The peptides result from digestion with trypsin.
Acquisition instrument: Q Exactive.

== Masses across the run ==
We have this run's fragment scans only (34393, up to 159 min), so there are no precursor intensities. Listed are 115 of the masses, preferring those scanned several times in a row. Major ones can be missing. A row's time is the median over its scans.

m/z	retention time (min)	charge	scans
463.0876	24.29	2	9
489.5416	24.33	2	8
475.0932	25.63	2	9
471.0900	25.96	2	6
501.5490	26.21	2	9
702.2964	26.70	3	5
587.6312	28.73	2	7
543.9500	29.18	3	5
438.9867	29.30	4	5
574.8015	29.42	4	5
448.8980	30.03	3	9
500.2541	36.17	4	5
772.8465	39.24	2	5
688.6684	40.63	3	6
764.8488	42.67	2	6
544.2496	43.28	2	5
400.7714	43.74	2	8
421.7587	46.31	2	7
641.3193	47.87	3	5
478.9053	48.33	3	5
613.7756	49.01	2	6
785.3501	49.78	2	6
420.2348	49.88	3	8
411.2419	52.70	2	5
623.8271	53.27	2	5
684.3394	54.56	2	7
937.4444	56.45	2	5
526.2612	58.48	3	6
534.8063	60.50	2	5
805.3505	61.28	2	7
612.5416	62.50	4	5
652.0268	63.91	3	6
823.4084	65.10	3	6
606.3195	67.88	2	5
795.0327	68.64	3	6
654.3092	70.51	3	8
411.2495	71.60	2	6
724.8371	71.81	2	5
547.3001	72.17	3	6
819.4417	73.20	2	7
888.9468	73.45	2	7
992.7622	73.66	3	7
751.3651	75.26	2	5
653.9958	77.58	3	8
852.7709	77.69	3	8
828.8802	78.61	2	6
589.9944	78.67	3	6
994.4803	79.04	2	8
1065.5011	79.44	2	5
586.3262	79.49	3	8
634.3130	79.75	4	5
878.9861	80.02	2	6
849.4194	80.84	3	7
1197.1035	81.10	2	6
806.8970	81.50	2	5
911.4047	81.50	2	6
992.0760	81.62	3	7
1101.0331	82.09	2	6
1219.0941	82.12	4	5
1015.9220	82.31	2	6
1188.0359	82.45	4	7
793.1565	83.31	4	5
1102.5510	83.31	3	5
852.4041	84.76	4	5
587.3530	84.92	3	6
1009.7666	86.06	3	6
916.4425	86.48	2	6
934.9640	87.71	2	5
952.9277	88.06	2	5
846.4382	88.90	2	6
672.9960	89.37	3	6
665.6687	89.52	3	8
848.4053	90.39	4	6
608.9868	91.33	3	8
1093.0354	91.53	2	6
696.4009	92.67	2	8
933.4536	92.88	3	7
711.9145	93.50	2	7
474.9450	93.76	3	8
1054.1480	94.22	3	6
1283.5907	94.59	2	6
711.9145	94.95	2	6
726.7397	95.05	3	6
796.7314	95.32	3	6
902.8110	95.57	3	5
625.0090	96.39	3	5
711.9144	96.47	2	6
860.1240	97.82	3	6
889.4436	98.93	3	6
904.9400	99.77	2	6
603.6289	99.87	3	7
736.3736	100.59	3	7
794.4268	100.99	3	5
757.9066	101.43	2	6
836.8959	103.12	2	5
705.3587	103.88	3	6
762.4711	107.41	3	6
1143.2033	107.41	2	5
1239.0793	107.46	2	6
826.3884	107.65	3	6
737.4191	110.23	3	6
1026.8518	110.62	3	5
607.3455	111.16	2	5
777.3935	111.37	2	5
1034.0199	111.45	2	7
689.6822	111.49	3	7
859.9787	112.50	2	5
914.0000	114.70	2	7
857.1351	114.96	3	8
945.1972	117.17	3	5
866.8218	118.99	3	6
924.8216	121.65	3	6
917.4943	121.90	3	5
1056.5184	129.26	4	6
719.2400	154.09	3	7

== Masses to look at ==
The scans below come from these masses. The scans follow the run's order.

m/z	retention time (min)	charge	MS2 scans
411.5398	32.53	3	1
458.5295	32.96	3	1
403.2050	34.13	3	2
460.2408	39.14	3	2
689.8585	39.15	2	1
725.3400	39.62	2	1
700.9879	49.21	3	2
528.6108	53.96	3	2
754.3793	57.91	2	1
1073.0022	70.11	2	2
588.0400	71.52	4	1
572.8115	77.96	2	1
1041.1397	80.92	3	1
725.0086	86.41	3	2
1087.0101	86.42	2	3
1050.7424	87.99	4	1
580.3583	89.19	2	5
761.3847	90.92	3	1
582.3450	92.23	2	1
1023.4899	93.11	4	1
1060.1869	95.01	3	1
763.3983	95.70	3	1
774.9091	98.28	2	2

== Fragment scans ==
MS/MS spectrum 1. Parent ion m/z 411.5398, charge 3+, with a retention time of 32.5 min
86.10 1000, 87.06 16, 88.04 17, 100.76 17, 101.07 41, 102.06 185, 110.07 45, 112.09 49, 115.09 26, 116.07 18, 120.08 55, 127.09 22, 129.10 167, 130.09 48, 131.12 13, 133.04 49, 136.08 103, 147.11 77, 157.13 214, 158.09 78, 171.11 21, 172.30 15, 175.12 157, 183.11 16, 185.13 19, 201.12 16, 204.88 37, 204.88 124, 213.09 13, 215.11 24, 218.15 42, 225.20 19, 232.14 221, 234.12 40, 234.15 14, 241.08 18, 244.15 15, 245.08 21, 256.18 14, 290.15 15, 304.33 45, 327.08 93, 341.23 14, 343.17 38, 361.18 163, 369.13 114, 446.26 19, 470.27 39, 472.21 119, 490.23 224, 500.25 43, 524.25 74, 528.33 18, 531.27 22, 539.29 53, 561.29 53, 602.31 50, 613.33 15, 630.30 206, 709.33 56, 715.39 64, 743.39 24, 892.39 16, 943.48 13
Peaks accounted for: 86.10: imm(L/I), 490.23: y4, 232.14: y2, 157.13: a2, 630.30: b5, 102.06: imm(E), 361.18: y3, 175.12: y1, 472.21: y4-H2O, 158.09: y1-NH3, 715.39: a6, 602.31: a5, 112.09: imm(R-NH3), 133.04: imm(C(cam)), 470.27: b4, 343.17: y3-H2O, 743.39: b6, 215.11: y2-NH3, 185.13: b2, 892.39: y7, 341.23: b3
Likeliest peptide: AIREC(cam)IEEGR [firm]

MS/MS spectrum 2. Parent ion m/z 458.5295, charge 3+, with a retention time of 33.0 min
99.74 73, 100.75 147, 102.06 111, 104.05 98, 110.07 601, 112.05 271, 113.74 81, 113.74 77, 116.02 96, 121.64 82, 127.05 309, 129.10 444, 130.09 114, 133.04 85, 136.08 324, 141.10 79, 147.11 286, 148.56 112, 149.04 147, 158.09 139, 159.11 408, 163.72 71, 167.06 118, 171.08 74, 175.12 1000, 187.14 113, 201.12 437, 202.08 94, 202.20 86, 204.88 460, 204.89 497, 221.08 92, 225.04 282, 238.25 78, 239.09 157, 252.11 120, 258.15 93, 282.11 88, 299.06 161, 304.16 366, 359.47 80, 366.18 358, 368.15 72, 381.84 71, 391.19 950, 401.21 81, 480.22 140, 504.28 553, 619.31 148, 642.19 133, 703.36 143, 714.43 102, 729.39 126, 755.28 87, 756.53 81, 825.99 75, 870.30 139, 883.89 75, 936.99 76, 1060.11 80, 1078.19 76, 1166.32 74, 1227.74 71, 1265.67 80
Peaks accounted for: 175.12: y1, 391.19: y3, 110.07: imm(H), 504.28: y4, 201.12: a2, 304.16: y2, 366.18: b3, 619.31: y5, 480.22: b4, 870.30: b7, 158.09: y1-NH3, 102.06: imm(E), 755.28: b6, 133.04: imm(C(cam))
Likeliest peptide: DLHNC(cam)DDLSER [firm]

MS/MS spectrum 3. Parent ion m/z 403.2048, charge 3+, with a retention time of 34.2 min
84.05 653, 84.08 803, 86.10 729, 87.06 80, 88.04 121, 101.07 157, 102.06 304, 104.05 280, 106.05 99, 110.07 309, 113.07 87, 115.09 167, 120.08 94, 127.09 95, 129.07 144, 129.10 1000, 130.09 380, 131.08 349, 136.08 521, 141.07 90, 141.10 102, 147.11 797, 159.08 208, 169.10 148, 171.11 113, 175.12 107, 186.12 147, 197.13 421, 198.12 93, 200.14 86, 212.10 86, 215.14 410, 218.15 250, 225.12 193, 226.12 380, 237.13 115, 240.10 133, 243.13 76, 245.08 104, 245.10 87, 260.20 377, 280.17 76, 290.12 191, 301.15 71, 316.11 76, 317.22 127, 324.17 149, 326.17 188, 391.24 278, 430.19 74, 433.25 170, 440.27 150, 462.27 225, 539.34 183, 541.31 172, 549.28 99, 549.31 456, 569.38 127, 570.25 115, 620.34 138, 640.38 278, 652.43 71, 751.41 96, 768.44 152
Peaks accounted for: 129.10: y1-H2O, 84.08: imm(K-NH3), 147.11: y1, 86.10: imm(L/I), 84.05: imm(E-H2O), 549.31: y5, 130.09: y1-NH3, 260.20: y2, 102.06: imm(E), 104.05: imm(M), 391.24: y3, 462.27: y4, 290.12: internal SAM, 169.10: b2-NH3, 186.12: b2, 620.34: y6, 88.04: imm(D), 570.25: b6-H2O, 316.11: internal DEA, 430.19: b4, 301.15: b3
Likeliest peptide: GKDEASASAMLK [firm]
Likely co-fragmented peptide: ELTPQVSHVAK/3 at m/z 403.56, with 218.15: y2, 243.13: b2, 317.22: y3, 541.31: y5, 640.38: y6, 768.44: y7

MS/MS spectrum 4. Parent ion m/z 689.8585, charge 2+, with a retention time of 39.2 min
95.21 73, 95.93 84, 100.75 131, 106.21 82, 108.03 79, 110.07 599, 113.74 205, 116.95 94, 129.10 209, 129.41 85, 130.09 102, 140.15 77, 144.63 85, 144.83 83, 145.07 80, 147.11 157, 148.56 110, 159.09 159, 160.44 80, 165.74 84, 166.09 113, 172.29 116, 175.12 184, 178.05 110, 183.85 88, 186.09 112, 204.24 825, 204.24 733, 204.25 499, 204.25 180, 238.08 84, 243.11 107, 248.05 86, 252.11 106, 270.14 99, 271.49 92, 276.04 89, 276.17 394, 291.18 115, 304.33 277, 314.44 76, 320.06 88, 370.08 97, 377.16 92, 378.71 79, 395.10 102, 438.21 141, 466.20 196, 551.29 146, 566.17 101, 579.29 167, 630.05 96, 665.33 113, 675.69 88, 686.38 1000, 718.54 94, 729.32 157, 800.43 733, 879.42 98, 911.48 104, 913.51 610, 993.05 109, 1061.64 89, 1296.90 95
Peaks accounted for: 686.38: y6, 800.43: y7, 913.51: y8, 110.07: imm(H), 276.17: y2, 466.20: b4, 175.12: y1, 579.29: b5, 551.29: a5, 438.21: a4
Likeliest peptide: VDNHLNPAIETR [good]

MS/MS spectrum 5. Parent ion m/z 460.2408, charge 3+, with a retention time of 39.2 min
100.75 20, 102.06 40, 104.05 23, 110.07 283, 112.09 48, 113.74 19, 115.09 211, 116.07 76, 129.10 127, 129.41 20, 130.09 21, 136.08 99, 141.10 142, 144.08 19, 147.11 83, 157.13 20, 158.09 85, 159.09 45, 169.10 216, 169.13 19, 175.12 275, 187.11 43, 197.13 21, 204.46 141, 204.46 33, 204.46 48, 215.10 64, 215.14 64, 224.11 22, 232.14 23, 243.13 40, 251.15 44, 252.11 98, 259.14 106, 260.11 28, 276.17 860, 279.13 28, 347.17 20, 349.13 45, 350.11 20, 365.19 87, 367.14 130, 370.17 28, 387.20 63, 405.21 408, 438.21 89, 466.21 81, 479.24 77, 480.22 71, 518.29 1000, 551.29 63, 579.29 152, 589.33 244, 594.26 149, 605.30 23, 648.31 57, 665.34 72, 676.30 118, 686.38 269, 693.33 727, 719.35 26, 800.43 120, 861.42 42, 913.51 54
Same neutral mass as scan 4, in a different charge state and at about the same time. Recurring here: scan 4's b4, b5, y1, y2, y6, y7 and y8.
Peaks accounted for: 518.29: y4, 276.17: y2, 693.33: b6, 405.21: y3, 110.07: imm(H), 175.12: y1, 686.38: y6, 589.33: y5, 169.10: internal PA, 579.29: b5, 141.10: internal PA-CO, 367.14: internal DNH, 800.43: y7, 676.30: b6-NH3, 259.14: y2-NH3, 252.11: internal NH, 438.21: a4, 365.19: internal NHL, 158.09: y1-NH3, 466.21: b4, 479.24: internal NHLN, 665.34: a6, 480.22: internal DNHL, 215.10: b2, 215.14: internal IE-CO, 551.29: a5, 387.20: y3-H2O, 913.51: y8, 112.09: imm(R-NH3), 251.15: internal HL, 187.11: a2, 861.42: b8, 243.13: internal IE, 102.06: imm(E), 224.11: internal NH-CO, 347.17: b6(2+)
Likeliest peptide: VDNHLNPAIETR [firm]

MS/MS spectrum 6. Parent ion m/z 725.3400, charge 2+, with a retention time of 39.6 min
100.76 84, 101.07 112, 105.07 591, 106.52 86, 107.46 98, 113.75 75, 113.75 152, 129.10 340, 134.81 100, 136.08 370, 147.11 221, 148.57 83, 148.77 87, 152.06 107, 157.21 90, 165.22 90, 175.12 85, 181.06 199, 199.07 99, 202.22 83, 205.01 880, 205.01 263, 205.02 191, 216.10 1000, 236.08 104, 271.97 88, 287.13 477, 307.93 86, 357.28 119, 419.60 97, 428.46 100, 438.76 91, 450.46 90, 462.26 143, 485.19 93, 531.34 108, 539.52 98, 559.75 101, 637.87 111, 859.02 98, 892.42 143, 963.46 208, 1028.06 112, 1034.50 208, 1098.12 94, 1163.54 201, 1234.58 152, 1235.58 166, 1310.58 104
Peaks accounted for: 216.10: b2, 287.13: b3, 129.10: y1-H2O, 147.11: y1, 963.46: y9, 1034.50: y10, 1163.54: y11, 1235.58: y12 isotope, 1234.58: y12, 892.42: y8, 462.26: y4, 101.07: imm(Q), 199.07: b2-NH3
Likeliest peptide: SQAEAAEATEDSLK [firm]

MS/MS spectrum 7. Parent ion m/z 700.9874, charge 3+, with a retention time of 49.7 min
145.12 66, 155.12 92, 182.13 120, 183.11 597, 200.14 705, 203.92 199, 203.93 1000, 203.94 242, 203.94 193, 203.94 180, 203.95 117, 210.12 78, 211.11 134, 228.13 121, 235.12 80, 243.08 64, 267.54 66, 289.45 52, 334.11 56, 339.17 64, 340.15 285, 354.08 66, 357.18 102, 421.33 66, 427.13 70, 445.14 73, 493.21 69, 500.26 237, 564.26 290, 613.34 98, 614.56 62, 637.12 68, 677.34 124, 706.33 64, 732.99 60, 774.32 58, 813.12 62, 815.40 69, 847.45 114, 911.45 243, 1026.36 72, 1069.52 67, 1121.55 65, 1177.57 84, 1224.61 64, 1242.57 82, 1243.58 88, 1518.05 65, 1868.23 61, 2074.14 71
Peaks accounted for: 200.14: a2, 564.26: y5, 340.15: b3-NH3, 911.45: y8, 500.26: y5-CH4SO, 211.11: b2-NH3, 677.34: y6, 228.13: b2, 847.45: y8-CH4SO, 357.18: b3, 613.34: y6-CH4SO, 1177.57: y12-CH4SO, 210.12: b2-H2O, 493.21: y4, 1069.52: y10, 339.17: b3-H2O, 334.11: internal MDS
Likeliest peptide: QVEMDSAVGDASPHIANM(ox)GR [good]

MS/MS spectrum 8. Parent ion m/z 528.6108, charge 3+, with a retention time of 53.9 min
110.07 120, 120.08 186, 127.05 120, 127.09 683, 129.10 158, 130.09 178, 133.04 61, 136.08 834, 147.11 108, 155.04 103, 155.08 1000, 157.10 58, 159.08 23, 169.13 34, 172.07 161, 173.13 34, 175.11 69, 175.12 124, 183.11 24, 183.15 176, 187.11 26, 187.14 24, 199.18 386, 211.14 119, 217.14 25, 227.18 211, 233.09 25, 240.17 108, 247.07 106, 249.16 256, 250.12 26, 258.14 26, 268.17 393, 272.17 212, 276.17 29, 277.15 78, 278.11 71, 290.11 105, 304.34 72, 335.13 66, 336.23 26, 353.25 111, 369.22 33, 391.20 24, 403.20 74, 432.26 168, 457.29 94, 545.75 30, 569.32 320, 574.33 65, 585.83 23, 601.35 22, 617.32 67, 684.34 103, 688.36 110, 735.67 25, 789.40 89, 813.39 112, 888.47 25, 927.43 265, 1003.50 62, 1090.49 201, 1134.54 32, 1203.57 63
Peaks accounted for: 155.08: b2, 136.08: imm(Y), 127.09: a2, 268.17: b3, 199.18: internal LI-CO, 569.32: y5, 927.43: y8, 249.16: internal IY-CO, 227.18: internal LI, 1090.49: y9, 183.15: internal PL-CO, 432.26: y4, 129.10: internal GV-CO, 175.12: y1, 110.07: imm(H), 211.14: internal PL, 813.39: y7, 240.17: a3, 684.34: y6, 277.15: internal IY, 278.11: internal YN, 1203.57: y10, 157.10: internal GV, 545.75: y9(2+), 276.17: y2, 258.14: internal GVT, 250.12: internal YN-CO, 391.20: internal IYN
Likeliest peptide: GPLIIYNEDHGVTR [firm]

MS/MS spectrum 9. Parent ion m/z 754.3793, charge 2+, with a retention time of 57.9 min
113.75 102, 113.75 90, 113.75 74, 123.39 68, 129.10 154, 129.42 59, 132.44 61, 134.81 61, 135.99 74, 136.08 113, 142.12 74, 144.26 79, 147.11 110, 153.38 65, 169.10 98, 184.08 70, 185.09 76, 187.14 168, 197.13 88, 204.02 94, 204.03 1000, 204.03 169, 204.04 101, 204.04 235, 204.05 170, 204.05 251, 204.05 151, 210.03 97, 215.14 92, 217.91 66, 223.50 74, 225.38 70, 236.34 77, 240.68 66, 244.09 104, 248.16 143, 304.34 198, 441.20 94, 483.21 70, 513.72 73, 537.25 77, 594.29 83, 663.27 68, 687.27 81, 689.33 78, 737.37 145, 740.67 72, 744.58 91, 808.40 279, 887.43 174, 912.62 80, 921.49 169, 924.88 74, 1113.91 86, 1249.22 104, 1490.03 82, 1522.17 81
Peaks accounted for: 808.40: y8, 921.49: y9, 187.14: a2, 129.10: y1-H2O, 737.37: y7, 248.16: y2, 147.11: y1, 441.20: b4-NH3, 215.14: b2, 197.13: b2-H2O, 689.33: y13-NH3(2+), 537.25: y5
Likeliest peptide: LTDQELASLSSDTK [firm]

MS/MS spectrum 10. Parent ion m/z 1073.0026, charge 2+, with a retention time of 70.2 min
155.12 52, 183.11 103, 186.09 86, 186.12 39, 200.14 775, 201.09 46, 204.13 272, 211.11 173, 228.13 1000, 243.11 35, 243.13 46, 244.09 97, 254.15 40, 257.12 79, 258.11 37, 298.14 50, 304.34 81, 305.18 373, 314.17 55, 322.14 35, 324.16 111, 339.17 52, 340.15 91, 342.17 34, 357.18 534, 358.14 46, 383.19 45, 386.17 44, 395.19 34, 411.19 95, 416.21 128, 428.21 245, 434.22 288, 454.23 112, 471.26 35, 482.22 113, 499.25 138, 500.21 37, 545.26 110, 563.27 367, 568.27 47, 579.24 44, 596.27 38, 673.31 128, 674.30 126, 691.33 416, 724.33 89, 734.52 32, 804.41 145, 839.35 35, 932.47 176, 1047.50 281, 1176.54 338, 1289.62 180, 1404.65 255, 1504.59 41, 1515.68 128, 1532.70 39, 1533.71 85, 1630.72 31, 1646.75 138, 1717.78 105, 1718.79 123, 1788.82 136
Peaks accounted for: 228.13: b2, 200.14: a2, 357.18: b3, 691.33: y6, 305.18: y3, 563.27: y5, 1176.54: y10, 434.22: y4, 1047.50: y9, 204.13: y2, 1404.65: y12, 428.21: b4, 1289.62: y11, 932.47: y8, 211.11: b2-NH3, 804.41: y7, 1646.75: y14, 499.25: b5, 1788.82: y16, 416.21: y4-H2O, 1515.68: y13-NH3, 673.31: y6-H2O, 674.30: y6-NH3, 1718.79: y15 isotope, 482.22: b5-NH3, 545.26: y5-H2O, 1717.78: y15, 244.09: internal QD, 411.19: b4-NH3, 340.15: b3-NH3, 724.33: b7-NH3, 186.09: internal AN, 257.12: internal AAN, 314.17: internal LEA, 339.17: b3-H2O, 358.14: internal NQD, 201.09: internal EA, 243.13: internal LE, 386.17: internal EAAN, 186.12: y2-H2O, 1532.70: y13, 596.27: b6-NH3, 258.11: internal QE, 243.11: internal NQ, 839.35: b8-NH3, 471.26: a5
Likeliest peptide: NLEAANQDLEDQIQEETGK [firm]

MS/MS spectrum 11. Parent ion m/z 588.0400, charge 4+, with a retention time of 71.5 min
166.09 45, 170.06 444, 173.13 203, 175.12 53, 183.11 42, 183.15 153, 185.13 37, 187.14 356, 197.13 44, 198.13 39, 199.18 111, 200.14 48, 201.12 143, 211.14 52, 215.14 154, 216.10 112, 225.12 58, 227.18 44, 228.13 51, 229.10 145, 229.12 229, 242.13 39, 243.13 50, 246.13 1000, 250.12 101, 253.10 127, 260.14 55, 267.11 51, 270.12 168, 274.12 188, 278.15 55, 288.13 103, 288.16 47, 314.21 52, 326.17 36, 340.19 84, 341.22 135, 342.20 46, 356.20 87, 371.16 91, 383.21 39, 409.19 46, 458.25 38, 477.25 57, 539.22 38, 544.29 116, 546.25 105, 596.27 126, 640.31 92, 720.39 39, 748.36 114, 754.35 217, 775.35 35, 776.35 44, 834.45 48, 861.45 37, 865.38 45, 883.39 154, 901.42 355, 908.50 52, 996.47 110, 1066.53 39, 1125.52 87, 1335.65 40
Peaks accounted for: 754.35: y6, 270.12: b2-H2O, 883.39: y7, 996.47: y8, 546.25: y4, 288.13: b2, 1125.52: y9, 278.15: y2, 260.14: a2, 409.19: y3, 865.38: y7-H2O, 1335.65: y11, 383.21: b3-H2O
Likeliest peptide: WTLPGTDKDPIEIEAHHMMK [good]

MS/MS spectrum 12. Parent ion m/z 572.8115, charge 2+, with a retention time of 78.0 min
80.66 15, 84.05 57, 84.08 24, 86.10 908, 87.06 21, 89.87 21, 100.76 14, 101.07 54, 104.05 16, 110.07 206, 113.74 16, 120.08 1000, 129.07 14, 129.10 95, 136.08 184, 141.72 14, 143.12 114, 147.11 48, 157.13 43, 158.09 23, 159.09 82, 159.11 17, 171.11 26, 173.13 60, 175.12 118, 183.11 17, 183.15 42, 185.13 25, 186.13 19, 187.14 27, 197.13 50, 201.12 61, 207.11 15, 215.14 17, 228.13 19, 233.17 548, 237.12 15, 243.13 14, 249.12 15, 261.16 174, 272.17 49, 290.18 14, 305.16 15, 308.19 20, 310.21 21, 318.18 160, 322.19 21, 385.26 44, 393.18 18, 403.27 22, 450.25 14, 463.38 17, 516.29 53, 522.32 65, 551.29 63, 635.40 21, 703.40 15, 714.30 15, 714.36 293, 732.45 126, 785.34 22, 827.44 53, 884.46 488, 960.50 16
Peaks accounted for: 120.08: imm(F), 86.10: imm(L/I), 233.17: a2, 884.46: y7, 714.36: y5, 136.08: imm(Y), 261.16: b2, 318.18: b3, 175.12: y1, 143.12: internal LG-CO, 551.29: y4, 84.05: imm(Q-NH3), 101.07: imm(Q), 827.44: y6, 171.11: internal LG, 158.09: y1-NH3, 322.19: y2, 393.18: internal YTQ, 305.16: y2-NH3, 450.25: y3
Likeliest peptide: FLGIYTQFR [firm]

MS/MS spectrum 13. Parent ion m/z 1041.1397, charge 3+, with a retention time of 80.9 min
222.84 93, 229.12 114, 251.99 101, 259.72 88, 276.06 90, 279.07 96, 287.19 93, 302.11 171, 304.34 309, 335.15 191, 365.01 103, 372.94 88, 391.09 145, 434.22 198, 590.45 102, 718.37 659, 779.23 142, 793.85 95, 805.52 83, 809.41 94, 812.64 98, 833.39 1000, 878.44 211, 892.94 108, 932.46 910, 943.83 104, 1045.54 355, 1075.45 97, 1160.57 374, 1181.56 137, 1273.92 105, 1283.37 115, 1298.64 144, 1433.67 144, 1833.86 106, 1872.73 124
Peaks accounted for: 833.39: y7, 932.46: y8, 718.37: y6, 1160.57: y10, 1045.54: y9, 878.44: b8, 434.22: y3, 335.15: y2, 302.11: internal WD, 391.09: internal C(cam)DD, 1298.64: b12, 1433.67: y12, 1181.56: b11-H2O, 229.12: b2, 276.06: internal C(cam)D
Likeliest peptide: VEVLHNGEYGTVC(cam)DDSWDIVDANVVC(cam)R [good]

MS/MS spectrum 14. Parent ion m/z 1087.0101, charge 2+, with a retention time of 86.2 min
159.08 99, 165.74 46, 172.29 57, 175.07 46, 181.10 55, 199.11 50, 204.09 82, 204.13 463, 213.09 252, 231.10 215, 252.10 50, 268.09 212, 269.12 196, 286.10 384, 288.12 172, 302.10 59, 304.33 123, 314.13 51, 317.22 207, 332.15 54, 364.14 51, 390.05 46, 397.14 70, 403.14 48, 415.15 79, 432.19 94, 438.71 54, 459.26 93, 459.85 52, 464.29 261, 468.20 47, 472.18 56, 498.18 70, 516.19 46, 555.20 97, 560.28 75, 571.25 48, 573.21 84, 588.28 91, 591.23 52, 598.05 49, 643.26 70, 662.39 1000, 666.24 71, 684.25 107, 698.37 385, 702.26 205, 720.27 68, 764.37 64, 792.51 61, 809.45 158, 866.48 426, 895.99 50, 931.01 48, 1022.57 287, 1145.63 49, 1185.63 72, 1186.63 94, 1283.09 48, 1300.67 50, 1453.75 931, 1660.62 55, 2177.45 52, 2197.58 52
Peaks accounted for: 662.39: y6, 1453.75: y14, 204.13: y2, 866.48: y8, 286.10: b3-H2O, 1022.57: y10, 464.29: y4, 213.09: internal TE-H2O, 231.10: internal TE, 317.22: y3, 702.26: b7-H2O, 269.12: internal PGN, 288.12: internal ETG, 809.45: y7, 159.08: internal TG, 432.19: internal PGNY, 1186.63: y11 isotope, 459.26: internal PTFL, 588.28: internal PGNYGV, 573.21: b6-H2O, 415.15: b4-H2O, 1185.63: y11, 720.27: b7, 181.10: internal PT-H2O, 332.15: internal TET, 591.23: b6, 314.13: internal TET-H2O, 199.11: internal PT, 175.07: a2, 516.19: b5-H2O
Likeliest peptide: DSTETGEPGNYGVGFPTFLGK [firm]

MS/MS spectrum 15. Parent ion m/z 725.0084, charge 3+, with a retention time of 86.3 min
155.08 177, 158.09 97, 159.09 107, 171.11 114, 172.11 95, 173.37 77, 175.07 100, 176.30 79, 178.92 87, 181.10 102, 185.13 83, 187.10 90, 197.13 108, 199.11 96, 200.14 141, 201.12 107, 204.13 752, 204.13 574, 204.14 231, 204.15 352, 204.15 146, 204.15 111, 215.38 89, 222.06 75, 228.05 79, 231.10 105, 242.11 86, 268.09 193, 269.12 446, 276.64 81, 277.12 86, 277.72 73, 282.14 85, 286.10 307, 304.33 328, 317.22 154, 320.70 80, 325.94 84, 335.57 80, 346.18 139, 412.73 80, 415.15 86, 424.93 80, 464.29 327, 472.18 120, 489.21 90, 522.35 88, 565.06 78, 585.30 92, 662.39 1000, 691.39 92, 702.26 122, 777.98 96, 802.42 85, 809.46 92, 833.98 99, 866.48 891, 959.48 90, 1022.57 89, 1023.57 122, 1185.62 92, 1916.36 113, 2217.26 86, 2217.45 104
The same neutral mass as scan 14, in a different charge state and at about the same time. The peaks in common include scan 14's y2, y3, y4, y6, y7, y8, y10 and y11.
Peaks accounted for: 662.39: y6, 866.48: y8, 204.13: y2, 269.12: internal PGN, 464.29: y4, 286.10: b3-H2O, 317.22: y3, 346.18: internal FPT, 702.26: b7-H2O, 175.07: a2, 809.46: y7, 1185.62: y11, 489.21: internal PGNYG, 1022.57: y10, 415.15: b4-H2O
Likeliest peptide: DSTETGEPGNYGVGFPTFLGK [good]

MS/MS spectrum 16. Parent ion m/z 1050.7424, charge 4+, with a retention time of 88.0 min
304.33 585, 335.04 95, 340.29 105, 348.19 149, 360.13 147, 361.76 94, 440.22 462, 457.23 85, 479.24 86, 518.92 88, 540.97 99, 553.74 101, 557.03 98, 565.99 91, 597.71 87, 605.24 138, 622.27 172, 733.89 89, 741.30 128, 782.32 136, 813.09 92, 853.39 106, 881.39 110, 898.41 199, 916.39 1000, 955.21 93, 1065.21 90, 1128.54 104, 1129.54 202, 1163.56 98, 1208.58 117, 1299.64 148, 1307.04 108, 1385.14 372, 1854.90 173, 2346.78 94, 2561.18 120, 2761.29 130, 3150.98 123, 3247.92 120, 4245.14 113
Peaks accounted for: 916.39: y8, 440.22: b3, 1385.14: y24(2+), 898.41: b7, 348.19: internal YLA, 360.13: internal MNN, 782.32: b6-NH3, 881.39: b7-NH3, 1128.54: y10, 457.23: internal RYH
Likeliest peptide: IYYMNNVYLAADPPTENSDITRYHTEVIPFSCGYDK [tentative]

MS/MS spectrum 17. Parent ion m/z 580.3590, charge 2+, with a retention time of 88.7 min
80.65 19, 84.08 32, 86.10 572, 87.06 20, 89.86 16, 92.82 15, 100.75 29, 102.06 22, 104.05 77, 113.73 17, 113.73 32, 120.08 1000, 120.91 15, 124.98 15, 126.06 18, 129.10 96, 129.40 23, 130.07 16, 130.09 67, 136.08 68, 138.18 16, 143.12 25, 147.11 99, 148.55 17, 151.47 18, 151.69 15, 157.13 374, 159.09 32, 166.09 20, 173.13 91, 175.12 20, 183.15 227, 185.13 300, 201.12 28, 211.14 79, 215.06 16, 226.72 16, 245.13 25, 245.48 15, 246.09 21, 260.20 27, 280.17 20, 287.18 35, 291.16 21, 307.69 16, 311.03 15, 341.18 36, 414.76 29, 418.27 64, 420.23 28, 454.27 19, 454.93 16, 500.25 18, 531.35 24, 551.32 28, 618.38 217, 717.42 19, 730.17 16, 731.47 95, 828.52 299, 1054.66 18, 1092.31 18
Peaks accounted for: 120.08: imm(F), 86.10: imm(L/I), 157.13: a2, 185.13: b2, 828.52: y8, 183.15: internal PI-CO, 618.38: y6, 147.11: y1, 129.10: y1-H2O, 731.47: y7, 173.13: internal IS-CO, 211.14: internal PI, 130.09: y1-NH3, 418.27: y4, 84.08: imm(K-NH3), 414.76: y8(2+), 201.12: internal IS, 260.20: y2, 245.13: internal FP, 531.35: y5
Likeliest peptide: ALFPISISAIK [firm]

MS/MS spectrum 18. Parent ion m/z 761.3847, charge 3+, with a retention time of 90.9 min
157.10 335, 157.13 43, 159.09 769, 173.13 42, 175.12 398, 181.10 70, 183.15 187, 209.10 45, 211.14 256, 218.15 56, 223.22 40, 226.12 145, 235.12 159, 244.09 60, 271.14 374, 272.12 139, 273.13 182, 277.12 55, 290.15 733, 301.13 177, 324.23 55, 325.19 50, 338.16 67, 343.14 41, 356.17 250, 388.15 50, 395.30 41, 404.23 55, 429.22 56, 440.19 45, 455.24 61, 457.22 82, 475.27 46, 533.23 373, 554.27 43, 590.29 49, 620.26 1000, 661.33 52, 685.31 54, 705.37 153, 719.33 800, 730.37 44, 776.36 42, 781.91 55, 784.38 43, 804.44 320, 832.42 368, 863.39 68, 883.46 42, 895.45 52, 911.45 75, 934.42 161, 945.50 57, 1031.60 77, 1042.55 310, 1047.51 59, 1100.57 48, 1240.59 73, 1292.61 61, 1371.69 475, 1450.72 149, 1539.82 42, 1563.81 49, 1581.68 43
Peaks accounted for: 620.26: y6, 719.33: y7, 159.09: imm(W), 290.15: y2, 1371.69: y13, 175.12: y1, 271.14: b3, 533.23: y5, 832.42: y8, 157.10: b2, 1042.55: y10, 211.14: internal PL, 356.17: internal AFH, 183.15: internal PL-CO, 273.13: internal NW-CO, 301.13: internal NW, 235.12: internal HP, 1450.72: b13, 457.22: b4, 911.45: b8, 1240.59: b11, 455.24: internal VAFH, 244.09: internal GAD, 945.50: y9, 429.22: a4, 324.23: internal PLI, 895.45: b17-NH3(2+), 388.15: y3-NH3, 1563.81: b14, 440.19: b4-NH3, 883.46: a8
Likeliest peptide: GVNWVAFHPTMPLIVSGADDR [firm]

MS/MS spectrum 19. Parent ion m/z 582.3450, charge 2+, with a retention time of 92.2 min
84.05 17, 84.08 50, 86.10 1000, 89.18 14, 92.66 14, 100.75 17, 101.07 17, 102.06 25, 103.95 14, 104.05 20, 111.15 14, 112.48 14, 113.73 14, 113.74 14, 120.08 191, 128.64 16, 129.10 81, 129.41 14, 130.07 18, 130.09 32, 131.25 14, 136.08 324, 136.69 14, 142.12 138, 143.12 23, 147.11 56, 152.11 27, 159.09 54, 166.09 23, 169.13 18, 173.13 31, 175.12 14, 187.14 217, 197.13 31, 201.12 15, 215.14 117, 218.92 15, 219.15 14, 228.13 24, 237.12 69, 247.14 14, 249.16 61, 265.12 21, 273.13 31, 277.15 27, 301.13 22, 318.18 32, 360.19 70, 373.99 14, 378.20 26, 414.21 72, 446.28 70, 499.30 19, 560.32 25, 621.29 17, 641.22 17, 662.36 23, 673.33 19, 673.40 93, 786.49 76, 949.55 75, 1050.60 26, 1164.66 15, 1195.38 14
Peaks accounted for: 86.10: imm(L/I), 136.08: imm(Y), 187.14: a2, 215.14: b2, 673.40: y5, 129.10: y1-H2O, 786.49: y6, 949.55: y7, 414.21: internal LNW, 360.19: b3-H2O, 446.28: y3, 237.12: internal TY-CO, 249.16: internal YL-CO, 147.11: y1, 159.09: imm(W), 84.08: imm(K-NH3), 130.09: y1-NH3, 197.13: b2-H2O, 273.13: internal NW-CO, 277.15: internal YL, 1050.60: y8, 378.20: b3, 560.32: y4, 228.13: internal LN, 301.13: internal NW, 265.12: internal TY
Likeliest peptide: ITYLLNWIK [firm]

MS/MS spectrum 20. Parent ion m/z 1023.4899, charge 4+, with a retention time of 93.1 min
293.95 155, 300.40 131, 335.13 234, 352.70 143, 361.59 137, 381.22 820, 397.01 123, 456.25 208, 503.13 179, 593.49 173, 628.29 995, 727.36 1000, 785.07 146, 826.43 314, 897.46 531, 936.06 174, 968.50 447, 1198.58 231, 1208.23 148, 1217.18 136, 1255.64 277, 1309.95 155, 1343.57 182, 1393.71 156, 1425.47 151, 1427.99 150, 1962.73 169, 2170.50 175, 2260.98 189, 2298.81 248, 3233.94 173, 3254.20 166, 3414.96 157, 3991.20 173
Peaks accounted for: 727.36: y6, 628.29: y5, 381.22: y3, 897.46: y8, 968.50: y9, 826.43: y7, 1198.58: y11, 1343.57: b12
Likeliest peptide: TDDC(cam)MNVSGHLLSTAQIESALVEHNAVTEAAVVSC(cam)PHK [tentative]

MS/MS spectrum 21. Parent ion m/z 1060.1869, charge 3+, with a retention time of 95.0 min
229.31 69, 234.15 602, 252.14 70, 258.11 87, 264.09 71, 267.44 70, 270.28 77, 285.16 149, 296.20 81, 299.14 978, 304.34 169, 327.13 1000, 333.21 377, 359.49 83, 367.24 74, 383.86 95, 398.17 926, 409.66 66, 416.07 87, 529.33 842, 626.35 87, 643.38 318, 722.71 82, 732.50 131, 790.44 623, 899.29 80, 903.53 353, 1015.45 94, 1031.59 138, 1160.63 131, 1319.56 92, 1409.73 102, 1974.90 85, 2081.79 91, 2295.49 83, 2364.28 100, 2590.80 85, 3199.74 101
Peaks accounted for: 327.13: b2, 299.14: a2, 398.17: b3, 529.33: y5, 790.44: y7, 234.15: y2, 333.21: y3, 903.53: y8, 643.38: y6, 285.16: internal AVN, 1031.59: y9, 1160.63: y10, 1409.73: b12, 258.11: internal EQ, 626.35: y6-NH3, 296.20: internal PVV, 367.24: internal PLR
Likeliest peptide: YYAVNFPLRDGIDDESYEQIFNPVVSK [good]

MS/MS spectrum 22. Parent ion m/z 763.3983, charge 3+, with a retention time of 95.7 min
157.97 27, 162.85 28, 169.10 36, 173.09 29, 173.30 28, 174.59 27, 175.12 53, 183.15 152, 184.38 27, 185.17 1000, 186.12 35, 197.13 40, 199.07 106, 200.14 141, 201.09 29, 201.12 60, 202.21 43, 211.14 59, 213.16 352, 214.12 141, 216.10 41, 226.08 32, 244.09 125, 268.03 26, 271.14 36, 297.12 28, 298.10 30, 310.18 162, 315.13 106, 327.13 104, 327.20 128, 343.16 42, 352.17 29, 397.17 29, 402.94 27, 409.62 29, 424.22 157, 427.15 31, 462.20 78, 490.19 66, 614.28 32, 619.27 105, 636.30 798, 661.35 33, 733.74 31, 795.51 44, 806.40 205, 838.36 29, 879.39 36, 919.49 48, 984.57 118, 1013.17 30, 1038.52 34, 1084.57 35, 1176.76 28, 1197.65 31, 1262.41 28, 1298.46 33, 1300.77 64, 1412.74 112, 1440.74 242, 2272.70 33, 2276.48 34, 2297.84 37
Peaks accounted for: 185.17: a2, 636.30: y5, 213.16: b2, 806.40: y7, 310.18: y2, 424.22: y3, 183.15: internal IP-CO, 214.12: internal VN, 327.20: b3, 244.09: internal NE, 315.13: internal NEA, 619.27: y5-NH3, 327.13: internal PDN, 490.19: internal PDNY, 211.14: internal IP, 919.49: y8, 343.16: internal VNE, 216.10: internal NE-CO, 186.12: internal VN-CO, 1038.52: y18(2+), 226.08: internal NE-H2O, 173.09: internal EA-CO, 201.09: internal EA, 297.12: internal NEA-H2O
Likeliest peptide: IVNEAESDLRELLGIPDNYK [good]

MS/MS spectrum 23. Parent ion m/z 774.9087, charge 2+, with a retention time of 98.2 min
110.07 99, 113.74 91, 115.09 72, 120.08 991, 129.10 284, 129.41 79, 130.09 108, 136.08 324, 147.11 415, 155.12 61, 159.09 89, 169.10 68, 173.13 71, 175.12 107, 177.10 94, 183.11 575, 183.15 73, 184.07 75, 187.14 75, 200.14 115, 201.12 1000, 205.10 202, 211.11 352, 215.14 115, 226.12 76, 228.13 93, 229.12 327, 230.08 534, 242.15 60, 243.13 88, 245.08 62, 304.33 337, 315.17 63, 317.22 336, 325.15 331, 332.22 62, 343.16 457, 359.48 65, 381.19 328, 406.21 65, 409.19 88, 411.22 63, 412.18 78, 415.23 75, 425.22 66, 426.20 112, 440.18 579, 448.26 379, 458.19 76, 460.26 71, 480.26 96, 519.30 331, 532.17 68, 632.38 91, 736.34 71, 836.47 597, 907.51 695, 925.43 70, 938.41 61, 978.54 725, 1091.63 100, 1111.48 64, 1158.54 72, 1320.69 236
Peaks accounted for: 201.12: a2, 120.08: imm(F), 978.54: y10, 907.51: y9, 836.47: y8, 440.18: b4-H2O, 230.08: internal ND, 343.16: b3, 147.11: y1, 448.26: y4, 211.11: b2-H2O, 317.22: y3, 325.15: b3-H2O, 519.30: y5, 229.12: b2, 129.10: y1-H2O, 1320.69: y13, 205.10: internal GF, 130.09: y1-NH3, 1091.63: y11, 177.10: internal GF-CO, 632.38: y6, 458.19: b4, 315.17: a3
Likeliest peptide: EVNDLAAGFLAMGLK [firm]

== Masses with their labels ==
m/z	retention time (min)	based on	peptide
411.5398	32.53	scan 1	AIREC(cam)IEEGR
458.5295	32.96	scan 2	DLHNC(cam)DDLSER
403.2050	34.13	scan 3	GKDEASASAMLK
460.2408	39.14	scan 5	VDNHLNPAIETR
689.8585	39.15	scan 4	VDNHLNPAIETR
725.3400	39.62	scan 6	SQAEAAEATEDSLK
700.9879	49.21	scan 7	QVEMDSAVGDASPHIANM(ox)GR
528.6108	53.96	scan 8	GPLIIYNEDHGVTR
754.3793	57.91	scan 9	LTDQELASLSSDTK
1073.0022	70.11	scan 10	NLEAANQDLEDQIQEETGK
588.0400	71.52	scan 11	WTLPGTDKDPIEIEAHHMMK
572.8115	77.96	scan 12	FLGIYTQFR
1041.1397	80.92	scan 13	VEVLHNGEYGTVC(cam)DDSWDIVDANVVC(cam)R
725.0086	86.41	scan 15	DSTETGEPGNYGVGFPTFLGK
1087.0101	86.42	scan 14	DSTETGEPGNYGVGFPTFLGK
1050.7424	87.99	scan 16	IYYMNNVYLAADPPTENSDITRYHTEVIPFSCGYDK (uncertain)
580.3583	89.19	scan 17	ALFPISISAIK
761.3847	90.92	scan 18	GVNWVAFHPTMPLIVSGADDR
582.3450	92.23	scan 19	ITYLLNWIK
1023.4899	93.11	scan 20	TDDC(cam)MNVSGHLLSTAQIESALVEHNAVTEAAVVSC(cam)PHK (uncertain)
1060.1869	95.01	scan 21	YYAVNFPLRDGIDDESYEQIFNPVVSK
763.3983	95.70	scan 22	IVNEAESDLRELLGIPDNYK
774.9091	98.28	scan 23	EVNDLAAGFLAMGLK